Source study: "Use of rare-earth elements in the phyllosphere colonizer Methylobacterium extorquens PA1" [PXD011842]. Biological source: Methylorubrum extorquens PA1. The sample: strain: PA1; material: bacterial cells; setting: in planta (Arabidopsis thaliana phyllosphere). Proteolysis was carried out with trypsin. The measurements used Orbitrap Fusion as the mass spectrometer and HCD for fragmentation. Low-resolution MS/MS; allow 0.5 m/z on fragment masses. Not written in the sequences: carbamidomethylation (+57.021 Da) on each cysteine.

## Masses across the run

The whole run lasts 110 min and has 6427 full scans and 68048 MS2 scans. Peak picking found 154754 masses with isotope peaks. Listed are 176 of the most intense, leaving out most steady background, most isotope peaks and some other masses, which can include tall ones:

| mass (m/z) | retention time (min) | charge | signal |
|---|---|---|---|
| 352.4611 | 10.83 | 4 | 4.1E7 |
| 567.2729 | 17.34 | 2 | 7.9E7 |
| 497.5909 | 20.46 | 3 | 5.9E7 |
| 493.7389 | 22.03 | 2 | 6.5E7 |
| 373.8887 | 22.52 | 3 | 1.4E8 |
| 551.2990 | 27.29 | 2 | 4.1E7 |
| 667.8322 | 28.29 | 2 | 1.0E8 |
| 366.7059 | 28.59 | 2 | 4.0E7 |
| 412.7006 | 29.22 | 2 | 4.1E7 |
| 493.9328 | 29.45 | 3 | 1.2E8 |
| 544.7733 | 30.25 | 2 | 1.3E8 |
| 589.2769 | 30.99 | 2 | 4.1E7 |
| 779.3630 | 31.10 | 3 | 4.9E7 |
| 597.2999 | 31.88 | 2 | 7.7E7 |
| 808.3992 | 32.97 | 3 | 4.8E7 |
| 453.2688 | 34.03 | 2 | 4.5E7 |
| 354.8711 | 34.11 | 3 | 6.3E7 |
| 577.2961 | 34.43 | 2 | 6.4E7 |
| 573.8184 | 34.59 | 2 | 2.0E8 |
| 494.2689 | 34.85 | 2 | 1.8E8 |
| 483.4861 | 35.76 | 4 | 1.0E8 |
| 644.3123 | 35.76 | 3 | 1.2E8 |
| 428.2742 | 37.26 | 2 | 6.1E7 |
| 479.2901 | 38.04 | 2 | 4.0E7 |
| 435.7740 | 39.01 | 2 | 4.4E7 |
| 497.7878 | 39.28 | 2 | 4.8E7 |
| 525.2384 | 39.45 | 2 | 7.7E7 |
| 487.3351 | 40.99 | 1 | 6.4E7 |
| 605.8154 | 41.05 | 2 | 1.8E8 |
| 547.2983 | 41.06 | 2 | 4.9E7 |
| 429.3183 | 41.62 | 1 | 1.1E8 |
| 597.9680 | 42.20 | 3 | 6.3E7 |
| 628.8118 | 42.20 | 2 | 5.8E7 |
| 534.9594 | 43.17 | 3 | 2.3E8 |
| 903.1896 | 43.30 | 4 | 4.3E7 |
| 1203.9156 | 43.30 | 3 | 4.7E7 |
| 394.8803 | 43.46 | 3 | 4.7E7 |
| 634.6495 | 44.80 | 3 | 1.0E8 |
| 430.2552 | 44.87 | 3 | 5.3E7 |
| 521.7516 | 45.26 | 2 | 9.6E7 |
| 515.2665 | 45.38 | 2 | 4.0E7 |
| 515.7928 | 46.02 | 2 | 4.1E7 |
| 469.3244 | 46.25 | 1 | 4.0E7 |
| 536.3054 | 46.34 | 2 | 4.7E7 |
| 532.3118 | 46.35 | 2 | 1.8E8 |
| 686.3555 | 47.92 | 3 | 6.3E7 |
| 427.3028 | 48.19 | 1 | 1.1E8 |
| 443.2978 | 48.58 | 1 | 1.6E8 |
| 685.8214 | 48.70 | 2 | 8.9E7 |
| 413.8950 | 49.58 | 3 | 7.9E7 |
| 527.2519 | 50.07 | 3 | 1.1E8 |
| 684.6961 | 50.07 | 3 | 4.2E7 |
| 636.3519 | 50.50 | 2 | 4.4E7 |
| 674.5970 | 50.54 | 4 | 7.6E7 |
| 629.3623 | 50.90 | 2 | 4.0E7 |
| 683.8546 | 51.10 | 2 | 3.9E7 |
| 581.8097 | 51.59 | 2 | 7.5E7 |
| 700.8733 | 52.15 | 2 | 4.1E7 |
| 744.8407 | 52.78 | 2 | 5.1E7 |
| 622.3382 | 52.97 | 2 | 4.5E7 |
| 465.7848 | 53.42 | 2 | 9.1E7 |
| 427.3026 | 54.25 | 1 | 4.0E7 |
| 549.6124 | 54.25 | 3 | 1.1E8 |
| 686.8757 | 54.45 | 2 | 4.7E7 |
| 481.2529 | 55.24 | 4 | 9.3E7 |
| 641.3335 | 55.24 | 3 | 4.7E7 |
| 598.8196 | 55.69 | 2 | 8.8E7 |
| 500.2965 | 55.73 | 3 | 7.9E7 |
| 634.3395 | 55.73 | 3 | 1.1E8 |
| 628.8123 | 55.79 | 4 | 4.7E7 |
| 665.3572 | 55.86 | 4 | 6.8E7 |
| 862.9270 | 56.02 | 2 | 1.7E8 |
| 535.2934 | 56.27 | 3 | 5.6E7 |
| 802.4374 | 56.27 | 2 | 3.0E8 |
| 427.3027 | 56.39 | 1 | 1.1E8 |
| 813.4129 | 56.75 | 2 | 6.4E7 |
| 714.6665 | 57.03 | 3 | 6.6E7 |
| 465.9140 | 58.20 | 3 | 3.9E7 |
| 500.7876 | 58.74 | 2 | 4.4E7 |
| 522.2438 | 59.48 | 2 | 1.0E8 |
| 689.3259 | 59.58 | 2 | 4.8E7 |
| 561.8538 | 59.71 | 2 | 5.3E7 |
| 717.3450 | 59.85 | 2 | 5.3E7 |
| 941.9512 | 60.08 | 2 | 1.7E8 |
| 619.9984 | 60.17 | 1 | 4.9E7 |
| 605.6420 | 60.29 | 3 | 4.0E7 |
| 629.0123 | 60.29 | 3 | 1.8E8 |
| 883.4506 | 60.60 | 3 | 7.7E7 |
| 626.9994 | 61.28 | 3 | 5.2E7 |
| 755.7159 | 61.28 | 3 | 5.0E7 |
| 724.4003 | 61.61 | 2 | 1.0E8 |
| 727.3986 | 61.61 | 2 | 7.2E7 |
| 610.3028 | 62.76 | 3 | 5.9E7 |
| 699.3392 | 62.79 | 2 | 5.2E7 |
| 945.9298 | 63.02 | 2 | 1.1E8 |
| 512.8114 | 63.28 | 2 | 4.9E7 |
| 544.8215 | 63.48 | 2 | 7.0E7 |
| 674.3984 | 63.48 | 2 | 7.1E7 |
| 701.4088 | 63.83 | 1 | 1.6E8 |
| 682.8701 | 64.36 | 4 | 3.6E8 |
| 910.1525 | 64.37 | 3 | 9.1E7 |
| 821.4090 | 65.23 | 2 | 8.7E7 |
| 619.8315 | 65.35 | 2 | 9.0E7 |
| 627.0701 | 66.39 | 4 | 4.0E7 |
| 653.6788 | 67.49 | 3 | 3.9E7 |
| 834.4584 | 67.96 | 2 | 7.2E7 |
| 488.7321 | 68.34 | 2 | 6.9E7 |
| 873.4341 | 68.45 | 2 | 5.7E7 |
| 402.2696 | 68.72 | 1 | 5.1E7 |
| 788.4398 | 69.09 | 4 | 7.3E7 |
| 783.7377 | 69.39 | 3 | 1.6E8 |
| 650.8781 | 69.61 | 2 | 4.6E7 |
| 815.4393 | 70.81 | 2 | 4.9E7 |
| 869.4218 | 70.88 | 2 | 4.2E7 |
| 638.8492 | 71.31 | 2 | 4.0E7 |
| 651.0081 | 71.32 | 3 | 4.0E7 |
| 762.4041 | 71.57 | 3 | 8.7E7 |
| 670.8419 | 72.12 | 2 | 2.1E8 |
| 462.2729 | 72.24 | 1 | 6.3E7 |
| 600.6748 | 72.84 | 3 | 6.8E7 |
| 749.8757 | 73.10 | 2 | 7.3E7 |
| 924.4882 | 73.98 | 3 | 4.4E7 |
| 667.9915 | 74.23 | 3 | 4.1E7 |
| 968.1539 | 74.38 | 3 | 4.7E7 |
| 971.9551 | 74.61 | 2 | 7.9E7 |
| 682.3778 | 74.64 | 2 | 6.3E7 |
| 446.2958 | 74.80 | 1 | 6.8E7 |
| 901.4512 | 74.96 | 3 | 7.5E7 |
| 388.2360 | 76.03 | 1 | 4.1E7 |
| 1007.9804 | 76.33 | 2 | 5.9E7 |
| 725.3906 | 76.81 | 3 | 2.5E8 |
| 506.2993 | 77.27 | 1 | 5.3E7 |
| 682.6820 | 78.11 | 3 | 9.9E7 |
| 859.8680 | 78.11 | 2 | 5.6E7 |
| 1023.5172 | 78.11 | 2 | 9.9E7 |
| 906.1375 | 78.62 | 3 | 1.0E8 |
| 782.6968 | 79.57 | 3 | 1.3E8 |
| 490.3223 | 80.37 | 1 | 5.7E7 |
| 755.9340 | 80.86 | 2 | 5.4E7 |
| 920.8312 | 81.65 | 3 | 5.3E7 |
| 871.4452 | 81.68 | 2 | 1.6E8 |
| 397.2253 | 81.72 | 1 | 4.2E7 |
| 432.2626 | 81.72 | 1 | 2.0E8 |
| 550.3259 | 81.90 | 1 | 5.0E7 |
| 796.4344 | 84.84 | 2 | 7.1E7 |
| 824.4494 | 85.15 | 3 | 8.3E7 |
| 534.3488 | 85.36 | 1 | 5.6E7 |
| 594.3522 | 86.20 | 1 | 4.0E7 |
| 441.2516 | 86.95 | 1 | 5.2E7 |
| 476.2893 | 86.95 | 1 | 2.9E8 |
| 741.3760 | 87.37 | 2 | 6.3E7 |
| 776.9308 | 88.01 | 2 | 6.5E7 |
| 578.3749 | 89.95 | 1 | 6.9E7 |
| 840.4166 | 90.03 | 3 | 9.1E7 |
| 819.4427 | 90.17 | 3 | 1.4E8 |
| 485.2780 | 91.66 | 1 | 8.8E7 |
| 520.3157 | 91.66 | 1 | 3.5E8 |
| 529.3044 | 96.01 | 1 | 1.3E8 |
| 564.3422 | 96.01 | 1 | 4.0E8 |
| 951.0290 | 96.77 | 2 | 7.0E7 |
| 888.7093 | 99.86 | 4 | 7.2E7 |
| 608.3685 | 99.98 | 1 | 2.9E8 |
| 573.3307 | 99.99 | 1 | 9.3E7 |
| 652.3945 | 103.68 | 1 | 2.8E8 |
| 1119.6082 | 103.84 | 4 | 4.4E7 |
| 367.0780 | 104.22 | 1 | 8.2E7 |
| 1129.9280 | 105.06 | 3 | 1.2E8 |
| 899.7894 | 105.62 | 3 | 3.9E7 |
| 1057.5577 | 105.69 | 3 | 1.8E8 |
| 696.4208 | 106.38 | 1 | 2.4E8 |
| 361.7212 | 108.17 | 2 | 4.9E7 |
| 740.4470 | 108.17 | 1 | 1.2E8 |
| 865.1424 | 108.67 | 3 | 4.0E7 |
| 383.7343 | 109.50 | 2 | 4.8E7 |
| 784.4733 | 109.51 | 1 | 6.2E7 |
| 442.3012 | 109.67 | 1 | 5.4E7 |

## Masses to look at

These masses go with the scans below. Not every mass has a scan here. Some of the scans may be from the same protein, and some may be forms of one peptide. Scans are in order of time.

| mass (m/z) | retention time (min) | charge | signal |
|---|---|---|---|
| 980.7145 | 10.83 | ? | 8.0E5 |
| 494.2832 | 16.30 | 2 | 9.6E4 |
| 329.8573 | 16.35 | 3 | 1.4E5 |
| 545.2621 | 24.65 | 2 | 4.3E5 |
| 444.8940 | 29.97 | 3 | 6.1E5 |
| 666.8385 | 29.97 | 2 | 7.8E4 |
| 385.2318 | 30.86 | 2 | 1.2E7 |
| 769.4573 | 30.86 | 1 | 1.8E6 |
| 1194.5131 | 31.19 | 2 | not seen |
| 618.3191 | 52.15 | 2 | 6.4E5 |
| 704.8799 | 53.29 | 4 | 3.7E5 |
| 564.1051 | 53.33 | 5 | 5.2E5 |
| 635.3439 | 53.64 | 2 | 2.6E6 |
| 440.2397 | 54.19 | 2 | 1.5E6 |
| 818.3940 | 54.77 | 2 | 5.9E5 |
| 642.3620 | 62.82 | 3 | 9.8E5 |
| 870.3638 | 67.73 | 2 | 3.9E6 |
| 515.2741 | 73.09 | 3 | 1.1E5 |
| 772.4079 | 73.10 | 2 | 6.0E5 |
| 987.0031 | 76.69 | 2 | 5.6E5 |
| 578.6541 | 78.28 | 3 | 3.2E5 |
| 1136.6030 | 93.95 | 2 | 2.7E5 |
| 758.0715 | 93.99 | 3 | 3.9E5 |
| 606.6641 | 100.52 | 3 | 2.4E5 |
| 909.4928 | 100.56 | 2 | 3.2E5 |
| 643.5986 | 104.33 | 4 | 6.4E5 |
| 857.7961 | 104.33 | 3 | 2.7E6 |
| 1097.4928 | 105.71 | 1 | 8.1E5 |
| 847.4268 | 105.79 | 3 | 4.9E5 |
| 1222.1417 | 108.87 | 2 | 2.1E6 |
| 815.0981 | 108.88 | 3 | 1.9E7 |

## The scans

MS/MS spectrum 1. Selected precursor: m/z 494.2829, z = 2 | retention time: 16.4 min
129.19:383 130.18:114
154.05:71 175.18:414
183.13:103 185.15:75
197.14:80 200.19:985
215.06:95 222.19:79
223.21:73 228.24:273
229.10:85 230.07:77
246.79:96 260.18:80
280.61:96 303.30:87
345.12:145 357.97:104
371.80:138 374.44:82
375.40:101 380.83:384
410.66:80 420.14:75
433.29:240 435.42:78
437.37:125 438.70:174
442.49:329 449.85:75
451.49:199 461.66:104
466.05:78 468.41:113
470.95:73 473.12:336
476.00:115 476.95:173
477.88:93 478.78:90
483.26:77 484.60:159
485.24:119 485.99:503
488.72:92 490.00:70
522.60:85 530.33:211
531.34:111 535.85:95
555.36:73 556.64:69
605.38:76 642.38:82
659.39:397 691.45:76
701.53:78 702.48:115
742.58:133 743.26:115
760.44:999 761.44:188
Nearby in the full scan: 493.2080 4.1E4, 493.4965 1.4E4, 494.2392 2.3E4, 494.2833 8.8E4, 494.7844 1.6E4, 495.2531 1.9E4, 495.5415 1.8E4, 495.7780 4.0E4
Fragment annotation: y1 +R = 175.18 | y2 +K = 303.30 | y4 +NL = 530.33 | y5 +E = 659.39 | y6 +T = 760.44 | y6++ = 380.83 | y7++ +L = 437.37 | b2 +NL = 228.24 | y5-NH3 = 642.38 | b5-NH3 = 555.36 | a2 = 200.19 | p-H2O++ = 485.24 | y6 M+1 = 761.44
Possible peptides:
#1 NLTENLKR, probability 99%
Protein: ATP-dependent Clp protease ATP-binding subunit ClpA (clpA, A0A1S1P5W2, Methylorubrum extorquens)

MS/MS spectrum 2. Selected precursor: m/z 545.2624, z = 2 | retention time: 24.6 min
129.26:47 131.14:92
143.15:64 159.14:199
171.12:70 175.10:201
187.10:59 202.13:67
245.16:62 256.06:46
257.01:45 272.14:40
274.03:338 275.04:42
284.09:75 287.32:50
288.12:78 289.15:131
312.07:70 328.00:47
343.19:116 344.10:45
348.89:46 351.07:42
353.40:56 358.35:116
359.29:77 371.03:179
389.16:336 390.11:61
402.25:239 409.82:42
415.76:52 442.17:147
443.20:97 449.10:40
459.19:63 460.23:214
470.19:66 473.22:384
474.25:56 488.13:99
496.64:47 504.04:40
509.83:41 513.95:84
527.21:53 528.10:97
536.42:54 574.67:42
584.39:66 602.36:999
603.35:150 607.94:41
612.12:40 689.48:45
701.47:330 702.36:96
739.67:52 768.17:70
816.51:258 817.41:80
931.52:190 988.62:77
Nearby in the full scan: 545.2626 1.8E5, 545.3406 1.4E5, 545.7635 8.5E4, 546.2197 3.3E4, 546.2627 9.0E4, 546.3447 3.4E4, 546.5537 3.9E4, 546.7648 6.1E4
Fragment annotation: y1 +R = 175.10 | y2 +N = 289.15 | y3 +I = 402.25 | y4 +A = 473.22 | y5 +E = 602.36 | y6 +V = 701.47 | y7 +D = 816.51 | y8 +D = 931.52 | y9 +G = 988.62 | b2 +TG = 159.14 | b3 +D = 274.03 | b4 +D = 389.16 | b5 +V = 488.13 | y2-NH3 = 272.14 | y5-H2O = 584.39 | b3-H2O = 256.06 | b4-H2O = 371.03 | b5-H2O = 470.19 | a2 = 131.14 | a5 = 460.23 | p-H2O++ = 536.42 | b4 M+1 = 390.11 | y4 M+1 = 474.25 | y5 M+1 = 603.35 | y6 M+1 = 702.36 | y7 M+1 = 817.41
Possible peptides:
#1 TGDDVEAINR, probability 99%
Protein: ATP-dependent Clp protease ATP-binding subunit ClpA (clpA, A0A1S1P5W2, Methylorubrum extorquens)

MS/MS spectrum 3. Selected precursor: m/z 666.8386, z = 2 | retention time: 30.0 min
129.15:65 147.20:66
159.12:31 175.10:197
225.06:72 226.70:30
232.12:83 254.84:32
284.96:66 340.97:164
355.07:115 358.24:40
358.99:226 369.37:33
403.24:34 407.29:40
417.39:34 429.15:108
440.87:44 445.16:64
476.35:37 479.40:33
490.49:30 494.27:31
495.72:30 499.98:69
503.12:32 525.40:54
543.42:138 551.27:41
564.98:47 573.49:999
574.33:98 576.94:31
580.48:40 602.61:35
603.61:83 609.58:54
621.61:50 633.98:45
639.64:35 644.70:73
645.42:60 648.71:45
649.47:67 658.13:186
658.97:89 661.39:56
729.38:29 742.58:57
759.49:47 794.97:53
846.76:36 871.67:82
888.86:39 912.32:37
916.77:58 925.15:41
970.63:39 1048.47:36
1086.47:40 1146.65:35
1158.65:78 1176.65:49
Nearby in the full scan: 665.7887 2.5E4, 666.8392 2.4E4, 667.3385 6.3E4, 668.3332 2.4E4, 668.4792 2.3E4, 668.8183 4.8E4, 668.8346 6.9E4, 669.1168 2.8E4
Fragment annotation: y1 +R = 175.10 | y4 +VLR = 543.42 | y6 +TD = 759.49 | b2 +AC = 232.12 | b4 +NV = 445.16 | b10 = 1158.65 | y4-H2O = 525.40 | y8-NH3 = 970.63 | y7-NH3 or b8-H2O = 871.67 | p-H2O++ = 658.13
Possible peptides:
#1 ACNVETDVLRR, probability 99%
Protein: ATP-dependent Clp protease ATP-binding subunit ClpA (clpA, A0A1S1P5W2, Methylorubrum extorquens)

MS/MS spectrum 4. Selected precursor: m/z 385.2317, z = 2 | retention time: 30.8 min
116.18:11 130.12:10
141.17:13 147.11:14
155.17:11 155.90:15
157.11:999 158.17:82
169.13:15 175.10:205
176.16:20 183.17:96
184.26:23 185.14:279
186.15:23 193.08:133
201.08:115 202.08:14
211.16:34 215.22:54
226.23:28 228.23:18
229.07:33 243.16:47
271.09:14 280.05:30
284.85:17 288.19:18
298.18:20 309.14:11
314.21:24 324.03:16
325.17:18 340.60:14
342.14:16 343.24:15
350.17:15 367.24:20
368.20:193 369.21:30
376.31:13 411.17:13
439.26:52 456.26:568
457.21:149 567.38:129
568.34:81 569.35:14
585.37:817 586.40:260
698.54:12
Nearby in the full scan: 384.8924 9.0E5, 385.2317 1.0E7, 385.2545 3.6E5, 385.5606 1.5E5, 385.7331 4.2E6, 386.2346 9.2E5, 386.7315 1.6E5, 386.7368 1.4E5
Fragment annotation: y1 +R = 175.10 | y4 +API = 456.26 | y5 +E = 585.37 | b2 +AL = 185.14 | b3 +E = 314.21 | y3-NH3 = 368.20 | y4-NH3 = 439.26 | a2 = 157.11 | y5-H2O or a6 = 567.38 | y3-NH3 M+1 = 369.21 | y4 M+1 = 457.21 | y5 M+1 = 586.40
Possible peptides:
#1 ALEAPIR, probability 85%
#2 other, probability 15%
Protein: Chaperonin GroEL (groEL, A0A1S1NYT7, Methylorubrum extorquens)

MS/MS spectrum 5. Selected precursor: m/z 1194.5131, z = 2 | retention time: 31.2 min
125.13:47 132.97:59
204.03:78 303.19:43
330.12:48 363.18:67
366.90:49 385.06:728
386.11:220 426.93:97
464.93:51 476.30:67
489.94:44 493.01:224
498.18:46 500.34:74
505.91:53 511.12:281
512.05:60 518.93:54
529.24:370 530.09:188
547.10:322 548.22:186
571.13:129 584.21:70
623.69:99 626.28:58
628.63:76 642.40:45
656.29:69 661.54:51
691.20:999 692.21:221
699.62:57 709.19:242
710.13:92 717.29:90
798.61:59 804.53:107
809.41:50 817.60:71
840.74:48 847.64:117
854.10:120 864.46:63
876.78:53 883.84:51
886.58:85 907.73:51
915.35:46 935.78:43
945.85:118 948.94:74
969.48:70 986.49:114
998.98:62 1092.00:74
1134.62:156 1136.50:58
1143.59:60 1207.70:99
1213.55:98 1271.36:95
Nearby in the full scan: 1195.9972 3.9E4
Fragment annotation: nothing assigned
Possible peptides: unassigned

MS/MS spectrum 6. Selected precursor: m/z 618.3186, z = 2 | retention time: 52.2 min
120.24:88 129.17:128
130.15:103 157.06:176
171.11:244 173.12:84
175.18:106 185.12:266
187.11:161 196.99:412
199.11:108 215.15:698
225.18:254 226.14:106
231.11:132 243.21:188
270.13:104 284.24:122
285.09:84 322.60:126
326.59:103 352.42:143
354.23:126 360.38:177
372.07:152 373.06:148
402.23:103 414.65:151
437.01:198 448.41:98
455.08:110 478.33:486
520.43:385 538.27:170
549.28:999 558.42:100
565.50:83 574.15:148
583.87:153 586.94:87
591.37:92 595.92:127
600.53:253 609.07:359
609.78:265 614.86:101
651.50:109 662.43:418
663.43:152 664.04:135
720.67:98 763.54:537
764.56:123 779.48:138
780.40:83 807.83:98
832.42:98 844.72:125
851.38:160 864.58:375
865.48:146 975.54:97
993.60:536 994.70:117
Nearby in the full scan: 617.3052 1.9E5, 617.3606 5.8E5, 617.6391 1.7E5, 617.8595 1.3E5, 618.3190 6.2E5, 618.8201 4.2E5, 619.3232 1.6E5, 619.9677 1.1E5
Fragment annotation: y1 +R = 175.18 | y4 +TMA = 478.33 | y5 +A = 549.28 | y6 +I = 662.43 | y7 +T = 763.54 | y8 +T = 864.58 | y9 +E = 993.60 | b2 +EI = 243.21 | y9-H2O = 975.54 | b2-H2O = 225.18 | b3-H2O = 354.23 | a2 = 215.15 | p-H2O++ = 609.07 | y6 M+1 = 663.43 | y7 M+1 = 764.56 | y8 M+1 = 865.48 | y9 M+1 = 994.70
Possible peptides:
#1 EIETTIATMAR, probability 99%
Protein: ATP-dependent Clp protease ATP-binding subunit ClpA (clpA, A0A1S1P5W2, Methylorubrum extorquens)

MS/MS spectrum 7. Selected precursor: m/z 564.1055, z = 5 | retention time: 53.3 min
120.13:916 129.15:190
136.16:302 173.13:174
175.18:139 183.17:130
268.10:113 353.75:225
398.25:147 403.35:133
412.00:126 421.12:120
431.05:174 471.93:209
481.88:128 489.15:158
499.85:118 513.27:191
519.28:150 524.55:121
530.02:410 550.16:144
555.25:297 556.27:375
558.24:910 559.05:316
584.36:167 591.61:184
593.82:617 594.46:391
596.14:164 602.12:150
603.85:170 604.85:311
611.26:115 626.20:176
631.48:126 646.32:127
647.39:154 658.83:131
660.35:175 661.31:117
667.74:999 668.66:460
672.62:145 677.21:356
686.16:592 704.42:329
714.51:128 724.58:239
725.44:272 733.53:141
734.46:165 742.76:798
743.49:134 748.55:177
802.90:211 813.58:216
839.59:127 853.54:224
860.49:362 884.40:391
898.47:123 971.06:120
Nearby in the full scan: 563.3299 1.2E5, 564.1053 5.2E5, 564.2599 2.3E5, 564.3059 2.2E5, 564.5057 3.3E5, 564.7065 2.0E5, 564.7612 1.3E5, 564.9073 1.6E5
Fragment annotation: y5 = 519.28 | y6 +K = 647.39 | y7 +G = 704.42 | y9 +GV = 860.49 | y9++ = 431.05 | y11++ +PT = 530.02 | y13++ +AG = 593.82 | y14++ +F = 667.74 | b2 +AG = 129.15 | b4 +LR = 398.25 | b5 +D = 513.27 | b7 +PD = 725.44 | b8 +K = 853.54 | b13++ = 686.16 | b14++ +L = 742.76 | immonium F = 120.13 | immonium Y = 136.16
Possible peptides:
#1 AGLRDPDKPIGSYLFAGPTGVGKTEAAK, probability 99%
Protein: ATP-dependent Clp protease ATP-binding subunit ClpA (clpA, A0A1S1P5W2, Methylorubrum extorquens)

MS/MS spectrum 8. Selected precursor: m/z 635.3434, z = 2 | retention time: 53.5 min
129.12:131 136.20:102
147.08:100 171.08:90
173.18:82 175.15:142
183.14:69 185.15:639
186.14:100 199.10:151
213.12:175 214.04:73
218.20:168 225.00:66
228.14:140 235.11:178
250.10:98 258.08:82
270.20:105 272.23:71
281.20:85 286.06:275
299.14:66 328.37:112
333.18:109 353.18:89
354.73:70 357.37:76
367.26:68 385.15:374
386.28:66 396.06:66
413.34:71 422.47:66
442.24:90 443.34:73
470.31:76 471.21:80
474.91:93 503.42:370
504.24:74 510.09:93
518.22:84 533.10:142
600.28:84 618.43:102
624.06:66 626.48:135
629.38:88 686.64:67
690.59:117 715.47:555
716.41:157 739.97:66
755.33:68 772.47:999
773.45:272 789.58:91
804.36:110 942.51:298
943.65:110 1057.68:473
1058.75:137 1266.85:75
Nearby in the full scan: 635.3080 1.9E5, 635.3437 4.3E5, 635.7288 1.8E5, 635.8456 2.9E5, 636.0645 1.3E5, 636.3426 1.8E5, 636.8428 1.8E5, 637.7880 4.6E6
Fragment annotation: y1 +R = 175.15 | y3 +SA = 333.18 | y5 +GI = 503.42 | y6 +D = 618.43 | y7 +P = 715.47 | y8 +G = 772.47 | y10 +GL = 942.51 | y11 +D = 1057.68 | b2 +VI = 213.12 | b3 +D = 328.37 | b4 +G = 385.15 | y2-H2O = 228.14 | y6-H2O = 600.28 | y8-NH3 = 755.33 | b4-H2O = 367.26 | a2 = 185.15 | a4 = 357.37 | a5 = 470.31 | p-H2O++ = 626.48 | b4 M+1 = 386.28 | y5 M+1 = 504.24 | y7 M+1 = 716.41 | y8 M+1 = 773.45 | y10 M+1 = 943.65 | y11 M+1 = 1058.75
Possible peptides:
#1 VIDGLGPDGISAR, probability 99%
Protein: NADH-quinone oxidoreductase subunit L (nuoL, A0A1S1P1H6, Methylorubrum extorquens)

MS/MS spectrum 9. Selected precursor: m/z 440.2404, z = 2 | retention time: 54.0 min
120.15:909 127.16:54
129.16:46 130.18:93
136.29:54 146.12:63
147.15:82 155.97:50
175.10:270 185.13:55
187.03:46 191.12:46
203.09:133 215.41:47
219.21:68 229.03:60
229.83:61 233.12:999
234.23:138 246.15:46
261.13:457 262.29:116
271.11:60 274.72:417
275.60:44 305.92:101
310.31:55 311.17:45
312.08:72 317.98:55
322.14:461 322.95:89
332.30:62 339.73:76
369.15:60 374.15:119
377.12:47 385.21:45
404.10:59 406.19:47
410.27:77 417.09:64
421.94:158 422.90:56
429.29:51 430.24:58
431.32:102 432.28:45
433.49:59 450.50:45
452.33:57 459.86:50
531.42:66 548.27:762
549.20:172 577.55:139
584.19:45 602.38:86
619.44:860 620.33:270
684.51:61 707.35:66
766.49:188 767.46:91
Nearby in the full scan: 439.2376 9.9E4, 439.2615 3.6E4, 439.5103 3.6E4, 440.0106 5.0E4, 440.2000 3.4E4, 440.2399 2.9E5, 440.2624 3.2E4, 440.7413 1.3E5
Fragment annotation: y1 +R = 175.10 | y2 +F = 322.14 | y4 +PE = 548.27 | y4++ = 274.72 | y5 +A = 619.44 | y6 +F = 766.49 | b2 +LF = 261.13 | b3 +A = 332.30 | b4 +P = 429.29 | y5-NH3 = 602.38 | a2 = 233.12 | p-H2O++ = 431.32 | immonium F = 120.15 | y4 M+1 = 549.20 | y5 M+1 = 620.33 | y6 M+1 = 767.46
Possible peptides:
#1 LFAPEFR, probability 99%
Protein: ATP-dependent Clp protease ATP-binding subunit ClpA (clpA, A0A1S1P5W2, Methylorubrum extorquens)

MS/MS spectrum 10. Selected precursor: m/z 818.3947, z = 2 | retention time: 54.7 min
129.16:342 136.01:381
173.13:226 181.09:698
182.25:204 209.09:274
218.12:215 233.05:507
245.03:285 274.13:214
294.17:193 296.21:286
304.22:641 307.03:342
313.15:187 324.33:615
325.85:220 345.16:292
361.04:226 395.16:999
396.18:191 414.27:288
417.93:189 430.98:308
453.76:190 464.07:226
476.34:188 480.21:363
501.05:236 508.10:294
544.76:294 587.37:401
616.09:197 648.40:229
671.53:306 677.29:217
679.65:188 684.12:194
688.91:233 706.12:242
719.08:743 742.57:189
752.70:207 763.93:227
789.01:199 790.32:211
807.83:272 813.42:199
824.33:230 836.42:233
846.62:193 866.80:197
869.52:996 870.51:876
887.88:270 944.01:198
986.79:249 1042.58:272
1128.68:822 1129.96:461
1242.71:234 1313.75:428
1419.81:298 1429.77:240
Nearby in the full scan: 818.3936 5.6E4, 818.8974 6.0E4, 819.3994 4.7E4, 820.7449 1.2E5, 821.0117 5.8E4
Fragment annotation: y2 +VR = 274.13 | y3 +A = 345.16 | y9 = 869.52 | y12 +SGD = 1128.68 | b2 +YC = 324.33 | b3 +A = 395.16 | b4 +I = 508.10 | a2 = 296.21 | a4 = 480.21 | a8 = 836.42 | b3 M+1 = 396.18
Possible peptides:
#1 YCAISGDPDAAVAAVR, probability 90%
Protein: ATP phosphoribosyltransferase regulatory subunit (KEC54_08665, A0AAX3WJA5, Methylorubrum extorquens)

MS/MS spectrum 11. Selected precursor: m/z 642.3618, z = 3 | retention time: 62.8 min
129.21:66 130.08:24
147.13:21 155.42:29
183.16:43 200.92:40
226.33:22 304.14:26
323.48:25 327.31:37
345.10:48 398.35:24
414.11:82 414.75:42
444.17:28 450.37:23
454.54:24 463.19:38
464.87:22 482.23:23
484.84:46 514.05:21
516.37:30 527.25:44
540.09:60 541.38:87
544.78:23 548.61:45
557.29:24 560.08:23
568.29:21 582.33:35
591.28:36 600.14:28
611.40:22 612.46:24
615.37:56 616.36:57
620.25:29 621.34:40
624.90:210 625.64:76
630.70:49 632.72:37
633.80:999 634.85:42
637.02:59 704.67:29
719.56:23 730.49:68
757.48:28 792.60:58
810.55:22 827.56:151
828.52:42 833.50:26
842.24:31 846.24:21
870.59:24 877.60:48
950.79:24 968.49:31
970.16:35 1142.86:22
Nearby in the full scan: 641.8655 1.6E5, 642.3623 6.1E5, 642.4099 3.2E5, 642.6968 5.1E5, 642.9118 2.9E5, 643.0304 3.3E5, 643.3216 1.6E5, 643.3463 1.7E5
Fragment annotation: y1 +K = 147.13 | y5 = 516.37 | y6 +V = 615.37 | y7 +D = 730.49 | y8 +P = 827.56 | y8++ = 414.11 | y15++ = 792.60 | y16++ +V = 842.24 | y17++ +A = 877.60 | b8 = 870.59 | y1-H2O = 129.21 | y8 M+1 = 828.52
Possible peptides:
#1 (+43.01)-KAVAELKSDIPDVQAGIK, probability 55%
#2 K(+43.01)AVAELKSDIPDVQAGIK, probability 15%
#3 KAVAELK(+43.01)SDIPDVQAGIK, probability 10%
#4 other, probability 20%
Protein: Chaperonin GroEL (groEL, A0A1S1NYT7, Methylorubrum extorquens)

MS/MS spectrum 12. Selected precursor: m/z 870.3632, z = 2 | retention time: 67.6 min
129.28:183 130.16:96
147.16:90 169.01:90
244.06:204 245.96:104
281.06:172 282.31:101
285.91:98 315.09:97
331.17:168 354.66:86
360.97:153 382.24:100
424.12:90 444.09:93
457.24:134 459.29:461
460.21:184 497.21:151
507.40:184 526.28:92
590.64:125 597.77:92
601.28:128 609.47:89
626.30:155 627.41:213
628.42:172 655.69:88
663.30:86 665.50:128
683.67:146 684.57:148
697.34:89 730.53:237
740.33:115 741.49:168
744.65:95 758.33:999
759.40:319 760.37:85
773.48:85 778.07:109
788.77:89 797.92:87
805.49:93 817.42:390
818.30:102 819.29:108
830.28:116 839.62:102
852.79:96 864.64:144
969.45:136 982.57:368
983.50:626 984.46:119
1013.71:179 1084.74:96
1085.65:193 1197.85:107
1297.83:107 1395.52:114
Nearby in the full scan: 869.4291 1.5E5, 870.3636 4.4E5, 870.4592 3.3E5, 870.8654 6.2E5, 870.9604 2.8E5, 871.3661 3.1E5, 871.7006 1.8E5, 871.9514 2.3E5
Fragment annotation: y2 +DF = 281.06 | y5 +GGM = 526.28 | y11 = 982.57 | b2 +KD = 244.06 | b3 +S = 331.17 | b5 +GA = 459.29 | b7 +PA = 627.41 | b8 +M = 758.33 | b11 +PGG = 969.45 | b8-H2O = 740.33 | b8-NH3 = 741.49 | b17++ or a8 = 730.53 | b5 M+1 = 460.21 | b8 M+1 = 759.40
Possible peptides:
#1 KDSGAPAMPGGGGMGGMDF, probability 90%
Protein: Chaperonin GroEL (groEL, A0A1S1NYT7, Methylorubrum extorquens)

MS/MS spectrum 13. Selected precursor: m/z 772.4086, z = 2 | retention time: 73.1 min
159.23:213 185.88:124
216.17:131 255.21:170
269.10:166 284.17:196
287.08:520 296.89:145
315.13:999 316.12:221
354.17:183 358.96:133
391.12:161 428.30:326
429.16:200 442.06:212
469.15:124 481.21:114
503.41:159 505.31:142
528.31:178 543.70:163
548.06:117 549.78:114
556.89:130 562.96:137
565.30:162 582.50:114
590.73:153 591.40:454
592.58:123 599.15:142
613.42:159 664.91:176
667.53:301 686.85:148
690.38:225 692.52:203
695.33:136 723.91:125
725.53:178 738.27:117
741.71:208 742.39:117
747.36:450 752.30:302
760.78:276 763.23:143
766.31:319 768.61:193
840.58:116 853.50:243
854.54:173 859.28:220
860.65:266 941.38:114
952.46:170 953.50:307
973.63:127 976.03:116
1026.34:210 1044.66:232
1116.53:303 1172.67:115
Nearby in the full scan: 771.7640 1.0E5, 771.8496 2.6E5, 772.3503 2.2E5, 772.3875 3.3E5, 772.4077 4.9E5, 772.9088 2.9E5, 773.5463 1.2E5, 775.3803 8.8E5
Fragment annotation: y3 +SER = 391.12 | y6 +AID = 690.38 | y7 +G = 747.36 | y8 +I = 860.65 | y9 +L = 973.63 | y10 +A = 1044.66 | y11 +Q = 1172.67 | b3-H2O = 255.21 | b4-H2O = 354.17
Possible peptides:
#1 GQSVQALIGAIDSER, probability 99%
Protein: Ribbon-helix-helix domain-containing protein (TK0001_3137, A0A2N9AR12, Methylorubrum extorquens)

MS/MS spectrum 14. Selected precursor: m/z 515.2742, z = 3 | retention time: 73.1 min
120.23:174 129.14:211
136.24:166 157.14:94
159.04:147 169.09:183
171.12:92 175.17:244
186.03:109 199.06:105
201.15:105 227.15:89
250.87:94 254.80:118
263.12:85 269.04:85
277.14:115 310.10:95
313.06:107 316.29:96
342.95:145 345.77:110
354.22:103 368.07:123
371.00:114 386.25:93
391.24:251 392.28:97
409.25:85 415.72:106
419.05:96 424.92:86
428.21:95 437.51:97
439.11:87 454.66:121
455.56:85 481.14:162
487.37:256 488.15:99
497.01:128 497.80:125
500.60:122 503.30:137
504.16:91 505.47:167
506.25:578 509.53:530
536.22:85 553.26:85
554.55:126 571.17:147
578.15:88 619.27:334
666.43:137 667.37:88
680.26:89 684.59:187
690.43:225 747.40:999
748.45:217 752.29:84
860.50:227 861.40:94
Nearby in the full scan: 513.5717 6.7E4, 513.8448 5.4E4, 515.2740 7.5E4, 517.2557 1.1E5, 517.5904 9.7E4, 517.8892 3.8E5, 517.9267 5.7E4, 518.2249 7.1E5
Same neutral mass as scan 13, in a different charge state and at about the same time. The peaks in common include scan 13's y3, y6, y7 and y8.
Fragment annotation: y1 +R = 175.17 | y3 +SE = 391.24 | y4 +D = 506.25 | y5 +I = 619.27 | y6 +A = 690.43 | y7 +G = 747.40 | y8 +I = 860.50 | y9++ +L = 487.37 | b7++ = 342.95 | y1-H2O = 157.14 | b2-NH3 = 169.09 | b4-H2O = 354.22 | b7-H2O = 666.43 | p-H2O+++ = 509.53 | y7 M+1 = 748.45 | y8 M+1 = 861.40
Possible peptides:
#1 GQSVQALIGAIDSER, probability 99%
Protein: Ribbon-helix-helix domain-containing protein (TK0001_3137, A0A2N9AR12, Methylorubrum extorquens)

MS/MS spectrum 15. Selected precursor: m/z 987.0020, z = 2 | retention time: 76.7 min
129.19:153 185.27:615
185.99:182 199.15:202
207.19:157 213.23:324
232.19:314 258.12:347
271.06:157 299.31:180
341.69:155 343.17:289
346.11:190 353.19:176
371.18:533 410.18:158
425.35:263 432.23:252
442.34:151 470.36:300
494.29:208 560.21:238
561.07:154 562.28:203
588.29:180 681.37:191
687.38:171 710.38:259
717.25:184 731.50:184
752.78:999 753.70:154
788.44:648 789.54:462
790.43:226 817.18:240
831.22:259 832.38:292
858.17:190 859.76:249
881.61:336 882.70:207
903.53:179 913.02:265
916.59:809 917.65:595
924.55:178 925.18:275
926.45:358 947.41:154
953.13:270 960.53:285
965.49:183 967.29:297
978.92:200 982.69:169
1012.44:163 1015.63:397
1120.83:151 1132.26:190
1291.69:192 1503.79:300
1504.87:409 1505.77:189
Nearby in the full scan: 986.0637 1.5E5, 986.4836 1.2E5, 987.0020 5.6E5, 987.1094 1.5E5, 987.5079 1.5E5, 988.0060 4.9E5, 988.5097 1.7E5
Fragment annotation: y2 +GR = 232.19 | y4 +SI = 432.23 | y7 +GIE = 731.50 | y8 +G = 788.44 | y9 +Q = 916.59 | y10 +V = 1015.63 | y12 +EF = 1291.69 | y14 +PD = 1503.79 | y14++ = 752.78 | y15++ +E = 817.18 | b2 +LV = 213.23 | b5 +AGE = 470.36 | a2 = 185.27 | a5 = 442.34 | y9 M+1 = 917.65
Possible peptides:
#1 LVAGEPDEFVQGGIESIGR, probability 99%
Protein: ATP phosphoribosyltransferase regulatory subunit (KEC54_08665, A0AAX3WJA5, Methylorubrum extorquens)

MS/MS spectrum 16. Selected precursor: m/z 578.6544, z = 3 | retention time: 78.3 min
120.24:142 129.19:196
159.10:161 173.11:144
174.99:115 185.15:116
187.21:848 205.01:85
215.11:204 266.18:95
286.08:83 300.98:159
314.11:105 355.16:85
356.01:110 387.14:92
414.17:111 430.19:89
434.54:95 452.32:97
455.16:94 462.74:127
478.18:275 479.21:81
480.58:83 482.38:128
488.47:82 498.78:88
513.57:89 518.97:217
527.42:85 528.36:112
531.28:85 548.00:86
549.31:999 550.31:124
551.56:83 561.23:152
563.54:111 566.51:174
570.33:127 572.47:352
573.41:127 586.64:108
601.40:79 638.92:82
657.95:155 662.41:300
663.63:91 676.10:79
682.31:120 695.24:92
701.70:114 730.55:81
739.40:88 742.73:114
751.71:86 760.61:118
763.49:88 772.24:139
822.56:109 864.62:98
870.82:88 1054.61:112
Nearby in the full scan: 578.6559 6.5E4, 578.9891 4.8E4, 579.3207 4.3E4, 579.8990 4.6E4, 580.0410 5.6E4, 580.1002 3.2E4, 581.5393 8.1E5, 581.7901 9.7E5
Against scan 6, the neutral mass is about 498.32 Da heavier. Recurring here: that scan's y1, y4, y5, y6, y7 and y8.
Fragment annotation: y1 +R = 174.99 | y4 +TMA = 478.18 | y5 +A = 549.31 | y6 +I = 662.41 | y7 +T = 763.49 | y8 +T = 864.62 | y12++ = 682.31 | y14++ +GV = 760.61 | b2 +TI = 215.11 | y5-H2O = 531.28 | a2 = 187.21 | y13+++ or y9-H2O++ = 488.47 | p-H2O+++ = 572.47 | y4 M+1 = 479.21 | y5 M+1 = 550.31
Possible peptides:
#1 TIGVKEIETTIATMAR, probability 99%
Protein: ATP-dependent Clp protease ATP-binding subunit ClpA (clpA, A0A1S1P5W2, Methylorubrum extorquens)

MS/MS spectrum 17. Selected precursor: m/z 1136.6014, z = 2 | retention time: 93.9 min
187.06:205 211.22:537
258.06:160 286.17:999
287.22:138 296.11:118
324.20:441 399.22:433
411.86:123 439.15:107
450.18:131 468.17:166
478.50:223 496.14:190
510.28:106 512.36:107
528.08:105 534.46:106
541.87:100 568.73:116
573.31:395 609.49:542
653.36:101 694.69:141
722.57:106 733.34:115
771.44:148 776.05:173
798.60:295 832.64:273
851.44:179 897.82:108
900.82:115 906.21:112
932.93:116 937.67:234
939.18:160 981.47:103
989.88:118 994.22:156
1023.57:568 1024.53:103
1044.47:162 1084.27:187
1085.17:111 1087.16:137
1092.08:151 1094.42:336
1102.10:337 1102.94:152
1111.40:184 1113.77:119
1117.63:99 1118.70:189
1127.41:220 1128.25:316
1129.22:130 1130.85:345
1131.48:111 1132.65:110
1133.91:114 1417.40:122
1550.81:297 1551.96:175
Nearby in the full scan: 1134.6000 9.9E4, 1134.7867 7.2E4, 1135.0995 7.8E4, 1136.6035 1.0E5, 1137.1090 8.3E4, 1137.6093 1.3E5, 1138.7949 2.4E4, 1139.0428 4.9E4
Fragment annotation: y5 = 573.31 | y10 = 1023.57 | y11 +A = 1094.42 | y15 = 1550.81 | y15++ = 776.05 | y16++ +L = 832.64 | y18++ +PI = 937.67 | y19++ +L = 994.22 | b2 +DA = 187.06 | b3 +V = 286.17 | b4 +L = 399.22 | b6 +PI = 609.49 | b7 +L = 722.57 | a3 = 258.06 | y10 M+1 = 1024.53 | y15 M+1 = 1551.96
Possible peptides:
#1 DAVLPILPETEAPQPGAPGPFR, probability 90%
Protein: Methyltransferase type 11 (Mchl_1159, B7KPG4, Methylorubrum extorquens)

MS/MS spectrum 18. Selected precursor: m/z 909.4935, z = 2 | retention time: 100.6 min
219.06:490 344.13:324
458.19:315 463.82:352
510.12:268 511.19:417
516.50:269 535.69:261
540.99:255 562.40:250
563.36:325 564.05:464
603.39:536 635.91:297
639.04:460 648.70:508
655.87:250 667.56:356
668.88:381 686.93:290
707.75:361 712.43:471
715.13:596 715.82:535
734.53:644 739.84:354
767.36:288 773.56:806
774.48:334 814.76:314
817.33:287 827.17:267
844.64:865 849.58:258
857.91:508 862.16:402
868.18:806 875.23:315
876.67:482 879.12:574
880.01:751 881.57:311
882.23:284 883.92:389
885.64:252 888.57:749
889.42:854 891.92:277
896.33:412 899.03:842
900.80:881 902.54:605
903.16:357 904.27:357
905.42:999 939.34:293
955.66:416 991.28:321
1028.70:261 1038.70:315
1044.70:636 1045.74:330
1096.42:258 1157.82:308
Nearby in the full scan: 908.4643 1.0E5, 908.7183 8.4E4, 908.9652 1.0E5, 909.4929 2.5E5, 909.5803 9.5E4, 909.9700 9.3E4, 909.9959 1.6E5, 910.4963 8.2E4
Fragment annotation: y5 = 516.50 | y6 +S = 603.39 | y8 +GI = 773.56 | y9 +A = 844.64 | y11 +SI = 1044.70 | y12 +L = 1157.82 | b5 = 562.40 | p-H2O++ = 900.80
Possible peptides:
#1 AFVEDVLSIAGISQVGGR, probability 90%
Protein: ATP phosphoribosyltransferase regulatory subunit (KEC54_08665, A0AAX3WJA5, Methylorubrum extorquens)

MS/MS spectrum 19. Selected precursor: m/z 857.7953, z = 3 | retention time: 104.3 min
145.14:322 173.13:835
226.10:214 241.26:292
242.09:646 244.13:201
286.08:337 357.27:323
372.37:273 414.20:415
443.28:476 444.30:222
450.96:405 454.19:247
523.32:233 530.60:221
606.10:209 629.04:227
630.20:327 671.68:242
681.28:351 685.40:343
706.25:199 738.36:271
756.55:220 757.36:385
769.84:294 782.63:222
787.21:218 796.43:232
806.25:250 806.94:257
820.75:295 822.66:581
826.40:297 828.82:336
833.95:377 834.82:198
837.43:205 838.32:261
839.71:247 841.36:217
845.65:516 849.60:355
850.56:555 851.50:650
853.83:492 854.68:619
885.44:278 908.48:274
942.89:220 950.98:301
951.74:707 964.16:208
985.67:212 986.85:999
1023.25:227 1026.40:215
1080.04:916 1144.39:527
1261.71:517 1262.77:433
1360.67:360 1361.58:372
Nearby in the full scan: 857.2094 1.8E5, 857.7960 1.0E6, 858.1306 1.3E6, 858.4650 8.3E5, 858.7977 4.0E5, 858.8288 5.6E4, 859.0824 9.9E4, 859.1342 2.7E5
Fragment annotation: y3 +PKK = 372.37 | y4 +A = 443.28 | y12 = 1261.71 | y13 +V = 1360.67 | y13++ = 681.28 | y13+++ = 454.19 | y16++ +GLL = 822.66 | y19++ +SVA = 950.98 | y20++ +A = 986.85 | y22++ +DA = 1080.04 | b2 +TA = 173.13 | b3 +L = 286.08 | b4 +Q = 414.20 | b15++ = 706.25 | b16++ +T = 757.36 | y8-H2O = 841.36 | a2 = 145.14 | y12 M+1 = 1262.77 | y13 M+1 = 1361.58
Possible peptides:
#1 TALQDAASVAGLLVTTEAMVADAPKK, probability 98%
Protein: Chaperonin GroEL (groEL, A0A1S1NYT7, Methylorubrum extorquens)

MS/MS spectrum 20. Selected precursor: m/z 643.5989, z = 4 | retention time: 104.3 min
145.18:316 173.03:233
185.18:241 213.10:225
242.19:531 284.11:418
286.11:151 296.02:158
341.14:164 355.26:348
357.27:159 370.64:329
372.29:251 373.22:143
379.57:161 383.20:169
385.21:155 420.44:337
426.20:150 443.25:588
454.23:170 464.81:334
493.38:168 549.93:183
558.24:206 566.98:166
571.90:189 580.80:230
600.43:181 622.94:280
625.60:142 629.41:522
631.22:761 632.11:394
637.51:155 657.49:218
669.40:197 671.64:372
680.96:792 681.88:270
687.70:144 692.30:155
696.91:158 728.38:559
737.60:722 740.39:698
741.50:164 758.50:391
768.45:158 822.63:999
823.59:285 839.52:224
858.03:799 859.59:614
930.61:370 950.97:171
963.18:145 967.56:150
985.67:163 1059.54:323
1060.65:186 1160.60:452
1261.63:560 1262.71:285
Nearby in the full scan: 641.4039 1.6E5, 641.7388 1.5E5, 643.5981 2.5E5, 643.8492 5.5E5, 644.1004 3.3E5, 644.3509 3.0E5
The same neutral mass as scan 19, in a different charge state and at about the same time. Recurring here: that scan's b2, b3, y3, y4, y12, y13++, y16++ and y19++.
Fragment annotation: y3 +PKK = 372.29 | y4 +A = 443.25 | y5 +D = 558.24 | y6 +A = 629.41 | y7 +V = 728.38 | y8 +M = 859.59 | y9 +A = 930.61 | y10 +E = 1059.54 | y11 +T = 1160.60 | y11++ = 580.80 | y12 +T = 1261.63 | y13++ +V = 680.96 | y14++ +L = 737.60 | y16++ +GL = 822.63 | y17++ +A = 858.03 | y19++ +SV = 950.97 | b2 +TA = 173.03 | b3 +L = 286.11 | b6 +QDA = 600.43 | b8 +AS = 758.50 | b11 +VAG = 985.67 | y4-NH3 = 426.20 | b8-H2O = 740.39 | b9-H2O = 839.52 | b11-H2O = 967.56 | b20-H2O++ = 963.18 | a2 = 145.18 | b8-H2O M+1 = 741.50 | y10 M+1 = 1060.65 | y12 M+1 = 1262.71
Possible peptides:
#1 TALQDAASVAGLLVTTEAMVADAPKK, probability 99%
Protein: Chaperonin GroEL (groEL, A0A1S1NYT7, Methylorubrum extorquens)

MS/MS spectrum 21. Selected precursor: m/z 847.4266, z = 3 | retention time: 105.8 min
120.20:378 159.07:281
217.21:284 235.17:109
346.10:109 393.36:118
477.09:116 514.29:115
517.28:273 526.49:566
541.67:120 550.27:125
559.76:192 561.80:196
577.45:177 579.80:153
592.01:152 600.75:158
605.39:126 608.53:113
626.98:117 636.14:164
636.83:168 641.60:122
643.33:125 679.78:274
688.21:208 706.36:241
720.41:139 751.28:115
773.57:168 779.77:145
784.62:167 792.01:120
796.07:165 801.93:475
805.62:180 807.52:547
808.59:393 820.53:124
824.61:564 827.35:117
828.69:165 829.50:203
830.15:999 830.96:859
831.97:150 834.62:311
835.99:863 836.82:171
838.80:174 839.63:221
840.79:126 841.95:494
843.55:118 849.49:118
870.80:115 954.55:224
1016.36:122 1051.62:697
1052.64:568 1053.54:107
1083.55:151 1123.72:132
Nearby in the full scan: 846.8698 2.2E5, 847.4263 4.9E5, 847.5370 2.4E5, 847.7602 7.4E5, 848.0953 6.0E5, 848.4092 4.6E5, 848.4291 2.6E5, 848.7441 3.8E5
Fragment annotation: y3 +FAR = 393.36 | y5 +AL = 577.45 | y6 +E = 706.36 | y7 +T = 807.52 | y8 +F = 954.55 | y9 +P = 1051.62 | y9++ = 526.49 | y10++ +A = 561.80 | b9++ = 550.27 | b10++ +T = 600.75 | immonium F = 120.20 | immonium W = 159.07 | y9 M+1 = 1052.64
Possible peptides:
#1 WALYHEALDTAFAPFTEALFAR, probability 99%
Protein: Methyltransferase type 11 (Mchl_1159, B7KPG4, Methylorubrum extorquens)

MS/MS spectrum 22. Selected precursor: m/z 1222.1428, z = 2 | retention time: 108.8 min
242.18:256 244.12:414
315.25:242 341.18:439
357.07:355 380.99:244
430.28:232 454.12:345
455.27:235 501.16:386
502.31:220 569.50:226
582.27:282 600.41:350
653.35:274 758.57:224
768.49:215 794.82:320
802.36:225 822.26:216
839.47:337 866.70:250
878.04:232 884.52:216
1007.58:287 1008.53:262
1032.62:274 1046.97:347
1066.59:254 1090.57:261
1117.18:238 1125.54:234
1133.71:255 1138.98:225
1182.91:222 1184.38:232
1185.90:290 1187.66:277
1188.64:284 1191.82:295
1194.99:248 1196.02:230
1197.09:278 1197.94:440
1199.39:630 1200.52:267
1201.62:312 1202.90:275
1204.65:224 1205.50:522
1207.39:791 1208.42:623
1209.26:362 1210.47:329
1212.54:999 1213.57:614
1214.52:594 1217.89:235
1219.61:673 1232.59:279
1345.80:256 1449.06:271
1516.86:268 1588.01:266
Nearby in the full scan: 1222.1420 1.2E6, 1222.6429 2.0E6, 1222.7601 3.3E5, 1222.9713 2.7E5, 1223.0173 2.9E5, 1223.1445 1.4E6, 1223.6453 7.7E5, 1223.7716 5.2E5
Compared with scan 19, this peptide measures about 128.09 Da lighter. Moved by the same mass: that scan's y3 to 244.12 (y2 here), y4 to 315.25 (y3 here), y12 to 1133.71 (y11 here), y13 to 1232.59 (y12 here).
Fragment annotation: y2 +PK = 244.12 | y3 +A = 315.25 | y4 +D = 430.28 | y5 +A = 501.16 | y8 +AMV = 802.36 | y10 +TE = 1032.62 | y11 +T = 1133.71 | y12 +V = 1232.59 | y13 +L = 1345.80 | b7-H2O = 653.35 | b9-H2O = 839.47 | b6-H2O or y6-H2O = 582.27 | y6 or b6 = 600.41 | b8 or y15++ = 758.57
Possible peptides:
#1 TALQDAASVAGLLVTTEAMVADAPK, probability 90%
Protein: Chaperonin GroEL (groEL, A0A1S1NYT7, Methylorubrum extorquens)

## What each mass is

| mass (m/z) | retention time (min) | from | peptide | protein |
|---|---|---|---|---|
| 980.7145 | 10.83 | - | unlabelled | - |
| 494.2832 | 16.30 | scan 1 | NLTENLKR | clpA |
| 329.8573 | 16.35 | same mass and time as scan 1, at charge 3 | NLTENLKR | clpA |
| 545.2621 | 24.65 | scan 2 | TGDDVEAINR | clpA |
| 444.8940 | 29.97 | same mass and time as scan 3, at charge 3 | ACNVETDVLRR | clpA |
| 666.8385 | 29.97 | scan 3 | ACNVETDVLRR | clpA |
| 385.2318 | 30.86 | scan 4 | ALEAPIR | groEL |
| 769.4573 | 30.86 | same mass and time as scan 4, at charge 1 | ALEAPIR | groEL |
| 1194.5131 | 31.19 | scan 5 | unlabelled | - |
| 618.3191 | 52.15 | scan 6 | EIETTIATMAR | clpA |
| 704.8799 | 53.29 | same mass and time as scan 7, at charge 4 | AGLRDPDKPIGSYLFAGPTGVGKTEAAK | clpA |
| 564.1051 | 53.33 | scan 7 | AGLRDPDKPIGSYLFAGPTGVGKTEAAK | clpA |
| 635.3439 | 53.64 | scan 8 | VIDGLGPDGISAR | nuoL |
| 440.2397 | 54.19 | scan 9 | LFAPEFR | clpA |
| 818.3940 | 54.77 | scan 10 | YCAISGDPDAAVAAVR | ATP phosphoribosyltransferase regulatory subunit (A0AAX3WJA5) |
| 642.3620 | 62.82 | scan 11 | (+43.01)-KAVAELKSDIPDVQAGIK (site uncertain) | groEL |
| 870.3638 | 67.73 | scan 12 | KDSGAPAMPGGGGMGGMDF | groEL |
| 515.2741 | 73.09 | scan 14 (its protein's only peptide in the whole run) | GQSVQALIGAIDSER | Ribbon-helix-helix domain-containing protein (A0A2N9AR12) (rests on one peptide) |
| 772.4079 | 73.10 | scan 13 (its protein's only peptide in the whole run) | GQSVQALIGAIDSER | Ribbon-helix-helix domain-containing protein (A0A2N9AR12) (rests on one peptide) |
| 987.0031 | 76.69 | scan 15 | LVAGEPDEFVQGGIESIGR | ATP phosphoribosyltransferase regulatory subunit (A0AAX3WJA5) |
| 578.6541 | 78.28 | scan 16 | TIGVKEIETTIATMAR | clpA |
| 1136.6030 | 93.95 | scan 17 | DAVLPILPETEAPQPGAPGPFR | Methyltransferase type 11 (B7KPG4) |
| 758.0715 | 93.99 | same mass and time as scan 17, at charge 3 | DAVLPILPETEAPQPGAPGPFR | Methyltransferase type 11 (B7KPG4) |
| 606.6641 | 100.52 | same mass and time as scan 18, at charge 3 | AFVEDVLSIAGISQVGGR | ATP phosphoribosyltransferase regulatory subunit (A0AAX3WJA5) |
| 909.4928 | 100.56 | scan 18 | AFVEDVLSIAGISQVGGR | ATP phosphoribosyltransferase regulatory subunit (A0AAX3WJA5) |
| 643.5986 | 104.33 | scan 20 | TALQDAASVAGLLVTTEAMVADAPKK | groEL |
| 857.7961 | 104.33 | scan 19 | TALQDAASVAGLLVTTEAMVADAPKK | groEL |
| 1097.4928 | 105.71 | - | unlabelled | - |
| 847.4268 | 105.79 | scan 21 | WALYHEALDTAFAPFTEALFAR | Methyltransferase type 11 (B7KPG4) |
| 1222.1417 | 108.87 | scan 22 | TALQDAASVAGLLVTTEAMVADAPK | groEL |
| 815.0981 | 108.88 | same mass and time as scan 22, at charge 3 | TALQDAASVAGLLVTTEAMVADAPK | groEL |

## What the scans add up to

- Scans 1, 2, 3, 6, 7, 9 and 16: 7 peptides of ATP-dependent Clp protease ATP-binding subunit ClpA (clpA, A0A1S1P5W2, Methylorubrum extorquens). These scans cover residues 48-58, 434-449, 465-472, 493-520 and 639-655 of its 827 residues.
- Scans 4, 11, 12, 19, 20 and 22: 5 peptides of Chaperonin GroEL (groEL, A0A1S1NYT7, Methylorubrum extorquens). These scans cover residues 424-441, 446-452 and 503-546 of its 546 residues.
- Scans 10, 15 and 18: 3 peptides of ATP phosphoribosyltransferase regulatory subunit (KEC54_08665, A0AAX3WJA5, Methylorubrum extorquens). These scans cover residues 100-118, 211-228 and 262-277 of its 387 residues.
- Scans 17 and 21: 2 peptides of Methyltransferase type 11 (Mchl_1159, B7KPG4, Methylorubrum extorquens). These scans cover residues 21-42 and 169-190 of its 282 residues.